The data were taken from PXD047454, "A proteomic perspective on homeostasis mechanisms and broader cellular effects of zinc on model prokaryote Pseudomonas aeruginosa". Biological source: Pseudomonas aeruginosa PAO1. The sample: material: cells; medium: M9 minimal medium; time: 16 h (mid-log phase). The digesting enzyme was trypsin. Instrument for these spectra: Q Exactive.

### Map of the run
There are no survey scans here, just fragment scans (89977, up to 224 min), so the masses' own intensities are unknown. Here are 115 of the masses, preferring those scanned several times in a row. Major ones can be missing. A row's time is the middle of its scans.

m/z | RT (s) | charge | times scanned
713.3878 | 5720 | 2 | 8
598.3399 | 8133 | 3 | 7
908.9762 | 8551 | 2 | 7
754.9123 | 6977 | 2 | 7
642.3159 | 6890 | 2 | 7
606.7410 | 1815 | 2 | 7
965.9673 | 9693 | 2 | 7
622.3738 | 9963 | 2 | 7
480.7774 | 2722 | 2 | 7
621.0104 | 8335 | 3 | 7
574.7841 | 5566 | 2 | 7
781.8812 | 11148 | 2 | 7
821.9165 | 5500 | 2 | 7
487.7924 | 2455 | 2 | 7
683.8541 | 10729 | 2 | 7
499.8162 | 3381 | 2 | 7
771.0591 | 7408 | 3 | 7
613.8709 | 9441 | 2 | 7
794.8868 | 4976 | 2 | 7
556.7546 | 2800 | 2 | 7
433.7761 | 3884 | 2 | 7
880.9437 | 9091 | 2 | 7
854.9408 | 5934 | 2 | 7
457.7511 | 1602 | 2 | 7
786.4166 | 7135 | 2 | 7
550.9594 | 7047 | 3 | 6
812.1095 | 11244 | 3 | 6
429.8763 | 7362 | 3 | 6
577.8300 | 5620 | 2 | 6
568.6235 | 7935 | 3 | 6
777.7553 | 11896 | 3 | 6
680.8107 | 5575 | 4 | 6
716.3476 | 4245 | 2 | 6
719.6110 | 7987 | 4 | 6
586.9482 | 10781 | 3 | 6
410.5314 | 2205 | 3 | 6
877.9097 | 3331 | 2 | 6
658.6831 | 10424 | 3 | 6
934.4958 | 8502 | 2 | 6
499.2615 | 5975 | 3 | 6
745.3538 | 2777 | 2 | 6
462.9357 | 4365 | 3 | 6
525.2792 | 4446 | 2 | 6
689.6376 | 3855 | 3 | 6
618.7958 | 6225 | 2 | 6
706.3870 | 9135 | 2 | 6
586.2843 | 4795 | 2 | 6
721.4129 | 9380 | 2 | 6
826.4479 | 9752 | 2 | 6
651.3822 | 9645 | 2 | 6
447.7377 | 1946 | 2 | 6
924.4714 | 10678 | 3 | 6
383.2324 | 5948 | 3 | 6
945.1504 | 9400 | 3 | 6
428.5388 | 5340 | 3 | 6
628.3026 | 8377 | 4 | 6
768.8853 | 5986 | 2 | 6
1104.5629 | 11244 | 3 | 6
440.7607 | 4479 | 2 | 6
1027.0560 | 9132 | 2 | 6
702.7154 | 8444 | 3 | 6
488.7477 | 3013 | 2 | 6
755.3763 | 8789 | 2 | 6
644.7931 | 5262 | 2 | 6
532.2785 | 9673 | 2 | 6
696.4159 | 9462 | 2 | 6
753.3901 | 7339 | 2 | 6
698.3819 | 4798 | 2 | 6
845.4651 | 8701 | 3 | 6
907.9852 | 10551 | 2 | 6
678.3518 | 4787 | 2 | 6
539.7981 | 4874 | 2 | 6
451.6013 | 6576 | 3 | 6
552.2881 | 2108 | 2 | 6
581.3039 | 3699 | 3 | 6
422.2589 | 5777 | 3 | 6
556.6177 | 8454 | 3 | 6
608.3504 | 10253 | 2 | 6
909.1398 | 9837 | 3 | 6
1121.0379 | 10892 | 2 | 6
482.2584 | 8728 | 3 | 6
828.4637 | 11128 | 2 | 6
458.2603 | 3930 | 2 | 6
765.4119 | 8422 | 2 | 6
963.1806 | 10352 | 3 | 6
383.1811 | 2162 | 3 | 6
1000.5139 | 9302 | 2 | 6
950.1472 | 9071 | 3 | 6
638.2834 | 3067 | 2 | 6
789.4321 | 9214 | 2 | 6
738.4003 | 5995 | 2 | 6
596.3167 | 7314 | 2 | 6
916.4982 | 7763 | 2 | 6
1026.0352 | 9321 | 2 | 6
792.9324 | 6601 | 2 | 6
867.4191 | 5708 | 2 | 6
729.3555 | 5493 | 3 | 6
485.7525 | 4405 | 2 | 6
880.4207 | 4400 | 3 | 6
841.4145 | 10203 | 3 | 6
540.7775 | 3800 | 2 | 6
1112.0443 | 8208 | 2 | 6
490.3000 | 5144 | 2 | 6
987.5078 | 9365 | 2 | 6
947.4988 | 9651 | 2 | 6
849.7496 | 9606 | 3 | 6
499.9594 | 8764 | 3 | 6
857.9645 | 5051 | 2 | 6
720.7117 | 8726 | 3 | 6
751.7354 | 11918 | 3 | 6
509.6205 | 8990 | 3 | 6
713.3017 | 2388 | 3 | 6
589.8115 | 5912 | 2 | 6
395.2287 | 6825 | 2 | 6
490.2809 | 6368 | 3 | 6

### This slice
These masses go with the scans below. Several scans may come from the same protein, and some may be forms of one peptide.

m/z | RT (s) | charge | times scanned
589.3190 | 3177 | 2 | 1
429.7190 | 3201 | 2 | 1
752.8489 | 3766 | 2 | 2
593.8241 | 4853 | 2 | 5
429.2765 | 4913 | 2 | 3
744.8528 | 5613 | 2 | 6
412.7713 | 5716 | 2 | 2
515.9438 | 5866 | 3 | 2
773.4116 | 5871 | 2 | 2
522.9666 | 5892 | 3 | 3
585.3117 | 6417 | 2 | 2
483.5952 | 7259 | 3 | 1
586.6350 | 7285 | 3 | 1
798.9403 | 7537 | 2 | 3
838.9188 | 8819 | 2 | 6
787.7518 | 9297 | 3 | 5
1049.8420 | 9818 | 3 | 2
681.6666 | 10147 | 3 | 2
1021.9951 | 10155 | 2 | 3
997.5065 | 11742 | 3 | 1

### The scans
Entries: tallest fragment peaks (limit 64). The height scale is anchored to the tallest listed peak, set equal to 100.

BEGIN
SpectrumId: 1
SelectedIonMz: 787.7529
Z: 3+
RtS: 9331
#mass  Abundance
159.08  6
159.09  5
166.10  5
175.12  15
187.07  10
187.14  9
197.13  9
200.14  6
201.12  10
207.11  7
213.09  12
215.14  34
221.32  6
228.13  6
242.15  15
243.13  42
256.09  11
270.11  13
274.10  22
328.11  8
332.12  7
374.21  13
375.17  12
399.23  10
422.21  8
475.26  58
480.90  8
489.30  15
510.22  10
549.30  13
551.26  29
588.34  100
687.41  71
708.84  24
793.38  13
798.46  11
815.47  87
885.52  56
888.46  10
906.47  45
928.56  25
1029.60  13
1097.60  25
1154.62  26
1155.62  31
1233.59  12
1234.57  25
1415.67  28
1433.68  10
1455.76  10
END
Match: ELIEGNHIPDDVTIQVLTQAR
Reliability: confident, 99%
Other possibilities: none in contention
Source protein: 2-isopropylmalate synthase (leuA, Q9HXK5)
Peak labels:
mz,ion
159.08,int. EG-CO
175.12,y1
187.07,int. EG
200.14,int. QV-CO
201.12,int. VT
213.09,int. PD
215.14,a2
228.13,int. QV
242.15,int. IQ
243.13,b2
328.11,int. PDD
374.21,y3
399.23,y7-H2O(2+)
422.21,int. GNHI
475.26,y4
588.34,y5
687.41,y6
793.38,b7
815.47,y7
888.46,b8-H2O
906.47,b8
928.56,y8
1029.60,y9
1415.67,b13-H2O
1433.68,b13

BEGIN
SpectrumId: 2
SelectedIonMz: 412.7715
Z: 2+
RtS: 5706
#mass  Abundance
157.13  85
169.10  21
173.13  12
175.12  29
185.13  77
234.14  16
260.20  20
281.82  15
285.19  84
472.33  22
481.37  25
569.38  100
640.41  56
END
Match: ALAPALLR
Reliability: confident, 99%
Other possibilities: none in contention
Source protein: Probable chaperone (PA2725, Q9I0B7)
Peak labels:
mz,ion
157.13,a2
169.10,int. AP
175.12,y1
185.13,b2
285.19,y5(2+)
472.33,y4
569.38,y5
640.41,y6

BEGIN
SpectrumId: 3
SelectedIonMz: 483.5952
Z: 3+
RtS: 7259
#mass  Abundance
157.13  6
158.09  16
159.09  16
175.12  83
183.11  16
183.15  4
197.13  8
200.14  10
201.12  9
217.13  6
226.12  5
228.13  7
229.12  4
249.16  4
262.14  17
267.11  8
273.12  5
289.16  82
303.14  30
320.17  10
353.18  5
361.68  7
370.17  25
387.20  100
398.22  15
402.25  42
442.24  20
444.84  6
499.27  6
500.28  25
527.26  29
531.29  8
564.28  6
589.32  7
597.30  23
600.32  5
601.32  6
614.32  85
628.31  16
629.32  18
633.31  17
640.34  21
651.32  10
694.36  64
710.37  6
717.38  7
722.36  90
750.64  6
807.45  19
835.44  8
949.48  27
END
Match: YRPFSAINLPDR
Reliability: confident, 99%
Other possibilities: none in contention
Source protein: 2-isopropylmalate synthase (leuA, Q9HXK5)
Peak labels:
mz,ion
158.09,y1-NH3
175.12,y1
200.14,int. IN-CO
228.13,int. IN
273.12,y2-NH3
303.14,b2-NH3
320.17,b2
361.68,b6(2+)
370.17,y3-NH3
387.20,y3
500.28,y4
597.30,y5-NH3
614.32,y5
629.32,b11-NH3(2+)
633.31,b5-H2O
651.32,b5
694.36,a6
710.37,y6-NH3
722.36,b6
807.45,a7
835.44,b7
949.48,b8
Further peaks fit a co-eluting peptide: FLHEIYNEIGGR (3+), giving y3 289.16, b3 398.22, y4 402.25, b4 527.26, y5 531.29, b5 640.34

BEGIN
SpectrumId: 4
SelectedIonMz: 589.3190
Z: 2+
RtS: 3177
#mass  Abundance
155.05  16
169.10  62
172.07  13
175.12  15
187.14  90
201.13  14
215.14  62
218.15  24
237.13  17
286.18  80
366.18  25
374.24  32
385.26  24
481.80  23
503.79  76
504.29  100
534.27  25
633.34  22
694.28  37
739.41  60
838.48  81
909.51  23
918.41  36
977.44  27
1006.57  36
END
Match: GNPAVEHVLNK
Reliability: confident, 99%
Other possibilities: none in contention
Source protein: UDP-N-acetylmuramate--L-alanyl-gamma-D-glutamyl-meso-2,6-diaminoheptandioate ligase (mpl, Q9HX07)
Peak labels:
mz,ion
155.05,b2-NH3
172.07,b2
366.18,int. VEH
374.24,y3
503.79,y9(2+)
534.27,int. PAVEH
633.34,int. PAVEHV
739.41,y6
838.48,y7
909.51,y8
1006.57,y9

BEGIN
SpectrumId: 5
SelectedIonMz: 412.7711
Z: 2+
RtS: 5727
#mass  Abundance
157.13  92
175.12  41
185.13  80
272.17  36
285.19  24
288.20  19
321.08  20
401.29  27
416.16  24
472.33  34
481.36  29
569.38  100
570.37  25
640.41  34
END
The same precursor as scan 2 and at about the same time. Shared peaks include scan 2's b2, y1, y4, y5, y5(2+) and y6.
Match: ALAPALLR
Reliability: confident, 99%
Other possibilities: none in contention
Source protein: Probable chaperone (PA2725, Q9I0B7)
Peak labels:
mz,ion
157.13,a2
175.12,y1
185.13,b2
285.19,y5(2+)
288.20,y2
401.29,y3
472.33,y4
569.38,y5
640.41,y6

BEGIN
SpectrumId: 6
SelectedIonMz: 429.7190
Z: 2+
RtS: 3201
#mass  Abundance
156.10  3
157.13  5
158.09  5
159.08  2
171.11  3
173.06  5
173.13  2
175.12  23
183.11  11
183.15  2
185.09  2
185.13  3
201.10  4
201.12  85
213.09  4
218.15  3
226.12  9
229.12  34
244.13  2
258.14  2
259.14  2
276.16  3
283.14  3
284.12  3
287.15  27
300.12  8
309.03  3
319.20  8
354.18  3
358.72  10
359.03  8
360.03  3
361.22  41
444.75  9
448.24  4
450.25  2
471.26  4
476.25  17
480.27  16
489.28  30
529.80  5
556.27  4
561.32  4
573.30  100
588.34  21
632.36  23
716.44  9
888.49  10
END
Match: DGLPDSVR
Reliability: confident, 99%
Other possibilities: none in contention
Source protein: UDP-N-acetylmuramate--L-alanyl-gamma-D-glutamyl-meso-2,6-diaminoheptandioate ligase (mpl, Q9HX07)
Peak labels:
mz,ion
158.09,y1-NH3
173.06,b2
175.12,y1
258.14,a3
287.15,y5(2+)
300.12,int. PDS
361.22,y3
476.25,y4
556.27,y5-NH3
573.30,y5
Further peaks fit a co-eluting peptide: VEVAGDKVNVTR (3+), giving b2 229.12, y2 276.16, y4 489.28, y5 588.34, y6 716.44, y8 888.49

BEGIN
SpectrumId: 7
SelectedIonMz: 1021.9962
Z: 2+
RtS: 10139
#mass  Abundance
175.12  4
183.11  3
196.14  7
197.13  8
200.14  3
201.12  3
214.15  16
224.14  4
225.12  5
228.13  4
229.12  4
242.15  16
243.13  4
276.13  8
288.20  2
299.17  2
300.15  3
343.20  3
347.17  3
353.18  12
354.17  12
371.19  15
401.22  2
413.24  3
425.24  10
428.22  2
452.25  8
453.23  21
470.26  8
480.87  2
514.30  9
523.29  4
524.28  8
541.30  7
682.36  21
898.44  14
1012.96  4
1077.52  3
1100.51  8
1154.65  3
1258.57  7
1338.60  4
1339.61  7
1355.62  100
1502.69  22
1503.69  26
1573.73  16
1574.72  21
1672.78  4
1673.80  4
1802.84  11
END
Match: QIEVAFPSASDTDFNFVR
Reliability: confident, 99%
Other possibilities: none in contention
Source protein: 2-isopropylmalate synthase (leuA, Q9HXK5)
Peak labels:
mz,ion
175.12,y1
201.12,int. EV-CO
214.15,a2
224.14,b2-H2O
225.12,b2-NH3
229.12,int. EV
242.15,b2
243.13,int. IE
300.15,int. EVA
353.18,b3-H2O
354.17,b3-NH3
371.19,b3
413.24,int. IEVA
452.25,b4-H2O
453.23,b4-NH3
470.26,b4
523.29,b5-H2O
541.30,b5
682.36,y5
898.44,y7
1100.51,y9
1258.57,y11
1338.60,y12-NH3
1339.61,y12-NH3+i
1355.62,y12
1502.69,y13
1503.69,y13+i
1573.73,y14
1574.72,y14+i
1672.78,y15

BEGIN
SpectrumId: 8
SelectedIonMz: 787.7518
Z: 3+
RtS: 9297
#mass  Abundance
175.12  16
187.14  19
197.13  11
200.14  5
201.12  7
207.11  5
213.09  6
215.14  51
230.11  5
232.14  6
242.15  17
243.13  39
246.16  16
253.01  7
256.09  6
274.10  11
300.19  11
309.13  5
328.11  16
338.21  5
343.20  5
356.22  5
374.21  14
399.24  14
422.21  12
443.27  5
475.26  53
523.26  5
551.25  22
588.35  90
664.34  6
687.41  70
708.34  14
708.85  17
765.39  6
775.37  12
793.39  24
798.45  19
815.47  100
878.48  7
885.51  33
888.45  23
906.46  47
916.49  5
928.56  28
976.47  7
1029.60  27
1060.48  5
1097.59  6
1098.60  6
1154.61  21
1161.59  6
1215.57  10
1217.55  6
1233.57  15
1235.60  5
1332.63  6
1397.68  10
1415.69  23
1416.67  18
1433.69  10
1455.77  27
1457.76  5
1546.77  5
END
The same precursor as scan 1. The peaks in common include scan 1's y1, y3, y4, y5, y6, y7, y8 and y9.
Match: ELIEGNHIPDDVTIQVLTQAR
Reliability: confident, 99%
Other possibilities: none in contention
Source protein: 2-isopropylmalate synthase (leuA, Q9HXK5)
Peak labels:
mz,ion
175.12,y1
201.12,int. VT
213.09,int. PD
215.14,a2
230.11,int. TQ
242.15,int. IQ
243.13,b2
246.16,y2
309.13,int. GNH
328.11,int. PDD
338.21,b3-H2O
343.20,int. TIQ
356.22,b3
374.21,y3
399.24,y7-H2O(2+)
422.21,int. GNHI
475.26,y4
588.35,y5
687.41,y6
708.34,b13-H2O(2+)
708.85,b13-H2O(2+)+i
765.39,a7
775.37,b7-H2O
793.39,b7
798.45,y7-NH3
815.47,y7
878.48,a8
888.45,b8-H2O
906.46,b8
928.56,y8
1029.60,y9
1215.57,b11-H2O
1233.57,b11
1332.63,b12
1415.69,b13-H2O
1416.67,b13-NH3
1433.69,b13
1455.77,y13
1546.77,b14

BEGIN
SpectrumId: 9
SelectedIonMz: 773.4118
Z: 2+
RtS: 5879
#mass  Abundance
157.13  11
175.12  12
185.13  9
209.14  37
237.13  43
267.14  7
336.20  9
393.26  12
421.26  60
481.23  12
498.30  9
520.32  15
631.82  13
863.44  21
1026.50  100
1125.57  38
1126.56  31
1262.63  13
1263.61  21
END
Match: AIVHVYNATAPSFR
Reliability: fairly confident, 90%
Other possibilities: none in contention
Source protein: 2-isopropylmalate synthase (leuA, Q9HXK5)
Peak labels:
mz,ion
157.13,a2
175.12,y1
185.13,b2
209.14,int. VH-CO
237.13,int. VH
336.20,int. VHV
393.26,a4
421.26,b4
520.32,b5
631.82,y11(2+)
863.44,y8
1026.50,y9
1125.57,y10
1262.63,y11

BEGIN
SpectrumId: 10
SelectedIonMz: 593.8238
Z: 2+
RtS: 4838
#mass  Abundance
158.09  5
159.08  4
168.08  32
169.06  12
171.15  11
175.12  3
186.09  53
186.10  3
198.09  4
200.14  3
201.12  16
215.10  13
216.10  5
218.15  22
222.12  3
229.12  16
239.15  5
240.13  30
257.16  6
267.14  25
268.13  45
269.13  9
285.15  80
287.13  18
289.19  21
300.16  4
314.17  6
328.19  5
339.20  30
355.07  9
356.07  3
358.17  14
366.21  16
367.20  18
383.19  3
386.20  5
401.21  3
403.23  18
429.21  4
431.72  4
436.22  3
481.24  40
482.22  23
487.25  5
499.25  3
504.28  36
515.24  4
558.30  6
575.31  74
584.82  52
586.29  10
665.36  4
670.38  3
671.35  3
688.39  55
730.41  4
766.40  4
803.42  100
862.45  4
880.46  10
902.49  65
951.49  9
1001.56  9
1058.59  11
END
Match: QGVVDIATNAAK
Reliability: confident, 99%
Other possibilities: none in contention
Source protein: 2-isopropylmalate synthase (leuA, Q9HXK5)
Peak labels:
mz,ion
158.09,a2
168.08,b2-H2O
169.06,b2-NH3
186.09,b2
198.09,int. TN-H2O
201.12,y2-NH3
215.10,int. VD
216.10,int. TN
218.15,y2
229.12,int. DI
257.16,a3
267.14,b3-H2O
268.13,b3-NH3
285.15,b3
287.13,int. ATN
289.19,y3
300.16,int. DIA
314.17,int. VVD
328.19,int. VDI
358.17,int. ATNA
366.21,b4-H2O
367.20,b4-NH3
386.20,y4-NH3
403.23,y4
481.24,b5-H2O
482.22,b5-NH3
487.25,y5-NH3
499.25,b5
504.28,y5
575.31,y6
584.82,precursor-H2O(2+)
665.36,b7-H2O
670.38,y7-H2O
688.39,y7
766.40,b8-H2O
803.42,y8
880.46,b9-H2O
902.49,y9
951.49,b10-H2O
1001.56,y10
1058.59,y11

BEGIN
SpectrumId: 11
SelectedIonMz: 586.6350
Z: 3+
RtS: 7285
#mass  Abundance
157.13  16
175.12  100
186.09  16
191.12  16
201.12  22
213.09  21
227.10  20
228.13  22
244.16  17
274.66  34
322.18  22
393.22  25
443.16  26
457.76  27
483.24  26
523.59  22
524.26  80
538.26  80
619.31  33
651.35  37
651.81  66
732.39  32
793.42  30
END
Match: HVGVMPSQGAAALSEFR selected as M+1
Reliability: fairly confident, 90%
Other possibilities: none in contention
Source protein: UDP-N-acetylmuramate--L-alanyl-gamma-D-glutamyl-meso-2,6-diaminoheptandioate ligase (mpl, Q9HX07)
Peak labels:
mz,ion
175.12,y1
186.09,int. QG
201.12,int. LS
322.18,y2
393.22,b4
524.26,b5
538.26,y4
651.35,y5
793.42,y7

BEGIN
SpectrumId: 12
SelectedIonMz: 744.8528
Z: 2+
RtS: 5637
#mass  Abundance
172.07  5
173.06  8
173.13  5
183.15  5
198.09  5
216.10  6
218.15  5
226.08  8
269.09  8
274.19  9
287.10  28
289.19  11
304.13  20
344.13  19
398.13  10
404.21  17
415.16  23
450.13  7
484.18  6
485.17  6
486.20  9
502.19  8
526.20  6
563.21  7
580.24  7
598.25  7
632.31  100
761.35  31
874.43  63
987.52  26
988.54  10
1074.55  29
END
Match: DGNQSLIEPMDAAK
Reliability: confident, 99%
Other possibilities: none in contention
Source protein: 2-isopropylmalate synthase (leuA, Q9HXK5)
Peak labels:
mz,ion
172.07,int. GN
173.06,b2
198.09,int. QS-H2O
216.10,int. QS
218.15,y2
269.09,b3-H2O
287.10,b3
289.19,y3
344.13,int. PMD
398.13,b4-NH3
404.21,y4
415.16,b4
484.18,b5-H2O
485.17,b5-NH3
486.20,int. PMDAA
502.19,b5
598.25,b6-NH3
632.31,y6
761.35,y7
874.43,y8
987.52,y9
1074.55,y10

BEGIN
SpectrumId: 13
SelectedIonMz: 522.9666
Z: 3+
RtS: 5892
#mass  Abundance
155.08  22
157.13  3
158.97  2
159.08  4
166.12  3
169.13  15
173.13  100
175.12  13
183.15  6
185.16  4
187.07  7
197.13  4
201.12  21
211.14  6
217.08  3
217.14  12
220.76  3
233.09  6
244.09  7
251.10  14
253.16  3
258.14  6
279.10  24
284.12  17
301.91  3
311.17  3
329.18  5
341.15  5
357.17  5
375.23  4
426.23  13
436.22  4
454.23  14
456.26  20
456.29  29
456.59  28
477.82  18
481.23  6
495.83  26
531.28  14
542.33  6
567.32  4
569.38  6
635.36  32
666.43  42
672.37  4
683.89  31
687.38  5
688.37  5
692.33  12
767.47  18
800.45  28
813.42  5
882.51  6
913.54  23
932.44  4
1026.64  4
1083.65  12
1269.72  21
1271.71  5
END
Match: TVPGEGLIIRPSAEK
Reliability: confident, 99%
Other possibilities: none in contention
Source protein: UDP-N-acetylmuramate--L-alanyl-gamma-D-glutamyl-meso-2,6-diaminoheptandioate ligase (mpl, Q9HX07)
Peak labels:
mz,ion
173.13,a2
201.12,b2
244.09,int. GEG
258.14,y2-H2O
284.12,int. PGE
329.18,y3-H2O
341.15,int. PGEG
357.17,int. GEGL
454.23,int. PGEGL
531.28,y5
542.33,y10(2+)
567.32,int. PGEGLI
635.36,y12(2+)
683.89,y13(2+)
687.38,y6
800.45,y7
913.54,y8
1026.64,y9
1083.65,y10
1269.72,y12

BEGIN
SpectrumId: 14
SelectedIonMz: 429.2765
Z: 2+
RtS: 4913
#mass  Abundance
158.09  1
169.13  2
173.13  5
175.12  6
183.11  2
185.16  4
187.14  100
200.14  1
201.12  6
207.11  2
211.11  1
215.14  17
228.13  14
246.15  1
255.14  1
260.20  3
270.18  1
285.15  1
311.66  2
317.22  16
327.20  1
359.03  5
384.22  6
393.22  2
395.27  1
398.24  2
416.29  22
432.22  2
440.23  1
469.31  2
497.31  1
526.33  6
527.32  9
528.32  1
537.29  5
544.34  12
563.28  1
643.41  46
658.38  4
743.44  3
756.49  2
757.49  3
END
Match: TLVQVGLK
Reliability: confident, 99%
Other possibilities: none in contention
Source protein: 2-isopropylmalate synthase (leuA, Q9HXK5)
Peak labels:
mz,ion
187.14,a2
200.14,int. VQ-CO
215.14,b2
228.13,int. VQ
260.20,y2
285.15,int. QVG
317.22,y3
327.20,int. VQV
384.22,int. VQVG
398.24,int. QVGL
416.29,y4
527.32,y5-NH3
544.34,y5
643.41,y6
756.49,y7

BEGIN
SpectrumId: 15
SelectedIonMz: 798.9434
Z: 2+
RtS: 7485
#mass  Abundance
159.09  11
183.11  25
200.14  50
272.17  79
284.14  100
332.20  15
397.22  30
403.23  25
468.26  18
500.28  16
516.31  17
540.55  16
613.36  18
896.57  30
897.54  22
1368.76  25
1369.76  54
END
Match: QVGADTQVIAIVEPR selected as M+1
Reliability: fairly confident, 90%
Other possibilities: none in contention
Source protein: UDP-N-acetylmuramate--L-alanyl-gamma-D-glutamyl-meso-2,6-diaminoheptandioate ligase (mpl, Q9HX07)
Peak labels:
mz,ion
200.14,a2
272.17,y2
500.28,y4
613.36,y5
896.57,y8
1368.76,y13
1369.76,y13+i

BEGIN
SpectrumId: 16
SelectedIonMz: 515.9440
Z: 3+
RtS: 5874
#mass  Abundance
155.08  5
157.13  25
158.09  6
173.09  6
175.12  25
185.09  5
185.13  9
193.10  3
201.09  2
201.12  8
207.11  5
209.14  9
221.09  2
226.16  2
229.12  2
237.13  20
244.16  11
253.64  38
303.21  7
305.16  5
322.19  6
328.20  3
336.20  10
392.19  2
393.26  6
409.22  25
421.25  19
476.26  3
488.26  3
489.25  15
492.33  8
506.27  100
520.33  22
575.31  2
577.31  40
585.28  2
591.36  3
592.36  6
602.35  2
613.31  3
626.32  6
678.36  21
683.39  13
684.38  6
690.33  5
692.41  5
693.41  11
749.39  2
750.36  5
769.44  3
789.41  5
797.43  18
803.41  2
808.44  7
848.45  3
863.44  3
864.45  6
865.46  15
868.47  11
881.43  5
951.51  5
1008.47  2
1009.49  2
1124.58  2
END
Same neutral mass as scan 9, in a different charge state and at about the same time. The peaks in common include scan 9's b2, b4, b5, y1 and y8.
Match: AIVHVYNATAPSFR
Reliability: confident, 99%
Other possibilities: none in contention
Source protein: 2-isopropylmalate synthase (leuA, Q9HXK5)
Peak labels:
mz,ion
155.08,int. AT-H2O
157.13,a2
158.09,y1-NH3
173.09,int. AT
175.12,y1
185.09,int. PS
185.13,b2
209.14,int. VH-CO
237.13,int. VH
253.64,y4(2+)
305.16,y2-NH3
322.19,y2
336.20,int. VHV
392.19,y3-NH3
393.26,a4
409.22,y3
421.25,b4
476.26,b9-H2O(2+)
488.26,y4-H2O
489.25,y4-NH3
492.33,a5
506.27,y4
520.33,b5
577.31,y5
678.36,y6
683.39,b6
749.39,y7
769.44,a7
797.43,b7
863.44,y8
868.47,b8
951.51,b9-H2O

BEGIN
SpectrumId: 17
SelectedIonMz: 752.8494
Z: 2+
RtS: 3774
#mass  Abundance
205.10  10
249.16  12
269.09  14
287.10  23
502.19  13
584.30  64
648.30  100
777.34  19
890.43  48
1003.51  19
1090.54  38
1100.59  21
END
Compared with scan 12, this peptide measures about 15.99 Da heavier. The peaks in common include scan 12's b3 and b5. Shifted by that mass: that scan's y6 to 648.30, y7 to 777.34, y8 to 890.43, y9 to 1003.51, y10 to 1090.54.
Match: DGNQSLIEPM[Oxidation]DAAK
Reliability: fairly confident, 90%
Other possibilities: none in contention
Source protein: 2-isopropylmalate synthase (leuA, Q9HXK5)
Peak labels:
mz,ion
269.09,b3-H2O
287.10,b3
502.19,b5
584.30,y6-CH4SO
648.30,y6
777.34,y7
890.43,y8
1003.51,y9
1090.54,y10

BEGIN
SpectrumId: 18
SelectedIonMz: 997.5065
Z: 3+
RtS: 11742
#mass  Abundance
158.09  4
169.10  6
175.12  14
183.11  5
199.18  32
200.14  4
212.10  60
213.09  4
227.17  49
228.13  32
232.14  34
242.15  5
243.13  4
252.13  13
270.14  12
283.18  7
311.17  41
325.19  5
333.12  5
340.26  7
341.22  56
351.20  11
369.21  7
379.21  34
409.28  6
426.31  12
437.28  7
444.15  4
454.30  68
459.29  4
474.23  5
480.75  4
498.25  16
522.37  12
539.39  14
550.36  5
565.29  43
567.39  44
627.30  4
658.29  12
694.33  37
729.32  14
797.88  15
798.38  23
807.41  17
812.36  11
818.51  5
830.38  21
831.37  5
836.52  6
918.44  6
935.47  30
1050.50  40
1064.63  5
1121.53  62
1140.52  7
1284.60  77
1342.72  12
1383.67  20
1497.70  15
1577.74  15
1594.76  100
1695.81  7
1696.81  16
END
Match: IILNLPATVEC[Carbamidomethyl]ATPNVYADQIEWFGR
Reliability: confident, 99%
Other possibilities: none in contention
Source protein: 2-isopropylmalate synthase (leuA, Q9HXK5)
Peak labels:
mz,ion
158.09,y1-NH3
169.10,int. PA
175.12,y1
199.18,a2
200.14,int. LN-CO
212.10,int. PN
227.17,b2
228.13,int. LN
232.14,y2
242.15,int. QI
243.13,int. IE
252.13,int. PAT-H2O
270.14,int. PAT
311.17,int. PNV
325.19,int. NLP
333.12,int. C[Carbamidomethyl]AT
340.26,b3
341.22,int. ILN
369.21,int. PATV
379.21,y3
426.31,a4
437.28,b4-NH3
454.30,b4
474.23,int. PNVY
498.25,int. PATVE
539.39,a5
550.36,b5-NH3
565.29,y4
567.39,b5
658.29,int. PATVEC[Carbamidomethyl]
694.33,y5
797.88,y13(2+)
798.38,y13(2+)+i
807.41,y6
818.51,b8-H2O
836.52,b8
918.44,y7-NH3
935.47,y7
1050.50,y8
1064.63,b10
1121.53,y9
1284.60,y10
1383.67,y11
1497.70,y12
1577.74,y13-NH3
1594.76,y13
1695.81,y14

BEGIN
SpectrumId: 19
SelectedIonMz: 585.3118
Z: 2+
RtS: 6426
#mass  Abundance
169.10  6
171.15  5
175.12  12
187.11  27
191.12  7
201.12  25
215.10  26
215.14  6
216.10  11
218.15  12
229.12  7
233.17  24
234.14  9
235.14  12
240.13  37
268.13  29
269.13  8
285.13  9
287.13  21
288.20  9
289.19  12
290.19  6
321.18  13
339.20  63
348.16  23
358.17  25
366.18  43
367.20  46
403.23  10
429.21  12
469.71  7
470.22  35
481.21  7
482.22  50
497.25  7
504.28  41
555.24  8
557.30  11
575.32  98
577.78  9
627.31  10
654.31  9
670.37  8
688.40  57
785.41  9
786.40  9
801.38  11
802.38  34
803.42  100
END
Against scan 10, the neutral mass is about 17.02 Da lighter. Shared peaks include scan 10's y2, y3, y4, y5, y6, y7 and y8. Shifted by that mass: that scan's b3 to 268.13, b5 to 482.22.
Match: [Gln->pyro-Glu]-QGVVDIATNAAK
Reliability: confident, 99%
Other possibilities: none in contention
Source protein: 2-isopropylmalate synthase (leuA, Q9HXK5)
Peak labels:
mz,ion
187.11,int. VD-CO
201.12,y2-NH3
215.10,int. VD
216.10,int. TN
218.15,y2
240.13,a3
268.13,b3
269.13,int. ATN-H2O
287.13,int. ATN
289.19,y3
339.20,a4
358.17,int. ATNA
367.20,b4
403.23,y4
482.22,b5
504.28,y5
557.30,y6-H2O
575.32,y6
688.40,y7
785.41,y8-H2O
786.40,y8-NH3
803.42,y8
Further peaks fit a co-eluting peptide: DLHFAFDSSK (2+), giving b2 229.12, y2 234.14, y3 321.18, b3 366.18, y6 654.31, y7 801.38

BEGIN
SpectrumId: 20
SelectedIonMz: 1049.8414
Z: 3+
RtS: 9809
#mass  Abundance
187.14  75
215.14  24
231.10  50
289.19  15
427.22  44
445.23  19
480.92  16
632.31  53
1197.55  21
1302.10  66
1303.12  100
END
Match: TITEVPIWC[Carbamidomethyl]SSDLRDGNQSLIEPMDAAK selected as M+1
Reliability: tentative, 60%
Other possibilities: another sequence or form - tentative, 40%
Source protein: 2-isopropylmalate synthase (leuA, Q9HXK5), if the peptide is right
Peak labels:
mz,ion
187.14,a2
215.14,b2
231.10,int. TE
289.19,y3
427.22,b4-H2O
445.23,b4
632.31,y6
1302.10,y23(2+)

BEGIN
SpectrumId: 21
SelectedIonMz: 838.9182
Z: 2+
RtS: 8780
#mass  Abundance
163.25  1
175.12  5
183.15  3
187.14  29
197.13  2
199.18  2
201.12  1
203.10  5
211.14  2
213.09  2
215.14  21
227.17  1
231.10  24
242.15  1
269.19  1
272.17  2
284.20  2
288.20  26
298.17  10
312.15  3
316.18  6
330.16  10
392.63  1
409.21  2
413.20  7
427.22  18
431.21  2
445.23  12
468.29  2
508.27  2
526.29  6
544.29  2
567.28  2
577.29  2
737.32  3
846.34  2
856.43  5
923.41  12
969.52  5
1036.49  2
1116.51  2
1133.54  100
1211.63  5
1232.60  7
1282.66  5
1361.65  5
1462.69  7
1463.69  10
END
Match: TITEVPIWC[Carbamidomethyl]SSDLR
Reliability: confident, 99%
Other possibilities: none in contention
Source protein: 2-isopropylmalate synthase (leuA, Q9HXK5)
Peak labels:
mz,ion
175.12,y1
183.15,int. PI-CO
187.14,a2
197.13,b2-H2O
203.10,int. TE-CO
211.14,int. PI
213.09,int. TE-H2O
215.14,b2
231.10,int. TE
288.20,y2
298.17,b3-H2O
312.15,int. TEV-H2O
316.18,b3
330.16,int. TEV
427.22,b4-H2O
445.23,b4
526.29,b5-H2O
544.29,b5
567.28,y9(2+)
577.29,y5
737.32,y6
923.41,y7
1036.49,y8
1116.51,y9-NH3
1133.54,y9
1232.60,y10
1361.65,y11
1462.69,y12
1463.69,y12+i

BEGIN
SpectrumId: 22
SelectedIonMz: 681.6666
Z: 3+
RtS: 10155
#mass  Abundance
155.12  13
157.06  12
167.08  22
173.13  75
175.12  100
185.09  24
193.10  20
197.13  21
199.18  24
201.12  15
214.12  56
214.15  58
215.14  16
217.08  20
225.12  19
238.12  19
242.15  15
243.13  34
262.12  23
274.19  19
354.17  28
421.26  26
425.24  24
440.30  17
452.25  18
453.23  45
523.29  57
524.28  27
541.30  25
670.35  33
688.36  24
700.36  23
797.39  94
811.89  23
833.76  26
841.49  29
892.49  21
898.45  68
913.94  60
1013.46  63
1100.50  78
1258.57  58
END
Same neutral mass as scan 7, in a different charge state and at about the same time. Shared peaks include scan 7's b2, b5, y1, y7, y9 and y11.
Match: QIEVAFPSASDTDFNFVR
Reliability: confident, 99%
Other possibilities: none in contention
Source protein: 2-isopropylmalate synthase (leuA, Q9HXK5)
Peak labels:
mz,ion
167.08,int. PS-H2O
175.12,y1
185.09,int. PS
214.15,a2
215.14,int. IE-CO
217.08,int. DT
225.12,b2-NH3
242.15,b2
243.13,int. IE
262.12,int. FN
274.19,y2
354.17,b3-NH3
421.26,y3
452.25,b4-H2O
453.23,b4-NH3
523.29,b5-H2O
524.28,b5-NH3
541.30,b5
670.35,b6-H2O
688.36,b6
797.39,y6
898.45,y7
1013.46,y8
1100.50,y9
1258.57,y11

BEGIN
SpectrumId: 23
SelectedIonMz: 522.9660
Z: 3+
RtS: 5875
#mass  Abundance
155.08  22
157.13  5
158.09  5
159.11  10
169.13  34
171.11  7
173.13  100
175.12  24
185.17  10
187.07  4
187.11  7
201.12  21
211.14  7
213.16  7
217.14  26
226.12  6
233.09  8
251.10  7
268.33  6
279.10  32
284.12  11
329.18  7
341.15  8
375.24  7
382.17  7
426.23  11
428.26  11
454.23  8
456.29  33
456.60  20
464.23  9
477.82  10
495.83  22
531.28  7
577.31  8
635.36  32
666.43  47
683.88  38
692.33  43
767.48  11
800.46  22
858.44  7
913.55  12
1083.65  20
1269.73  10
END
The same precursor as scan 13 and at about the same time. Shared peaks include that scan's b2, y5, y7, y8, y10, y12(2+) and y13(2+).
Match: TVPGEGLIIRPSAEK
Reliability: fairly confident, 90%
Other possibilities: none in contention
Source protein: UDP-N-acetylmuramate--L-alanyl-gamma-D-glutamyl-meso-2,6-diaminoheptandioate ligase (mpl, Q9HX07)
Peak labels:
mz,ion
173.13,a2
201.12,b2
284.12,int. PGE
329.18,y3-H2O
341.15,int. PGEG
531.28,y5
635.36,y12(2+)
683.88,y13(2+)
800.46,y7
913.55,y8
1083.65,y10

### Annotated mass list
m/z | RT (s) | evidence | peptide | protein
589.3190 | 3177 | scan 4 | GNPAVEHVLNK | mpl
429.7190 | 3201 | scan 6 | DGLPDSVR | mpl
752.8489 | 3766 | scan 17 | DGNQSLIEPM[Oxidation]DAAK | leuA
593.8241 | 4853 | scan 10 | QGVVDIATNAAK | leuA
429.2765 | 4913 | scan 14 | TLVQVGLK | leuA
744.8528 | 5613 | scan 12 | DGNQSLIEPMDAAK | leuA
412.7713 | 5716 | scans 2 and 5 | ALAPALLR | Probable chaperone (Q9I0B7)
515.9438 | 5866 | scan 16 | AIVHVYNATAPSFR | leuA
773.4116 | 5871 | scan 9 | AIVHVYNATAPSFR | leuA
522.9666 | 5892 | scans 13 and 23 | TVPGEGLIIRPSAEK | mpl
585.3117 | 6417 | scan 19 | [Gln->pyro-Glu]-QGVVDIATNAAK | leuA
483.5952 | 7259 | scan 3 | YRPFSAINLPDR | leuA
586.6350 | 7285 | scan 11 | HVGVMPSQGAAALSEFR selected as M+1 | mpl
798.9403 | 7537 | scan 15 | QVGADTQVIAIVEPR selected as M+1 | mpl
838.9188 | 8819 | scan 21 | TITEVPIWC[Carbamidomethyl]SSDLR | leuA
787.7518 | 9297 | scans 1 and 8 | ELIEGNHIPDDVTIQVLTQAR | leuA
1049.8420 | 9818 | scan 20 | TITEVPIWC[Carbamidomethyl]SSDLRDGNQSLIEPMDAAK selected as M+1 (uncertain) | leuA, if the peptide is right
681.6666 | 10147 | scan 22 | QIEVAFPSASDTDFNFVR | leuA
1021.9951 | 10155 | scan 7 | QIEVAFPSASDTDFNFVR | leuA
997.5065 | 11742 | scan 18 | IILNLPATVEC[Carbamidomethyl]ATPNVYADQIEWFGR | leuA

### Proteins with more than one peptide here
- Scans 1, 3, 7, 8, 9, 10, 12, 14, 16, 17, 18, 19, 21 and 22: 9 peptides of 2-isopropylmalate synthase (leuA, Q9HXK5). These scans cover residues 11-22, 28-55, 62-108, 125-138, 147-158 and 208-233 of its 556 residues. Scan 20 may belong here too.
- Scans 4, 6, 11, 13, 15 and 23: 5 peptides of UDP-N-acetylmuramate--L-alanyl-gamma-D-glutamyl-meso-2,6-diaminoheptandioate ligase (mpl, Q9HX07). These scans cover residues 74-84, 210-224, 293-309, 347-361 and 372-379 of its 451 residues.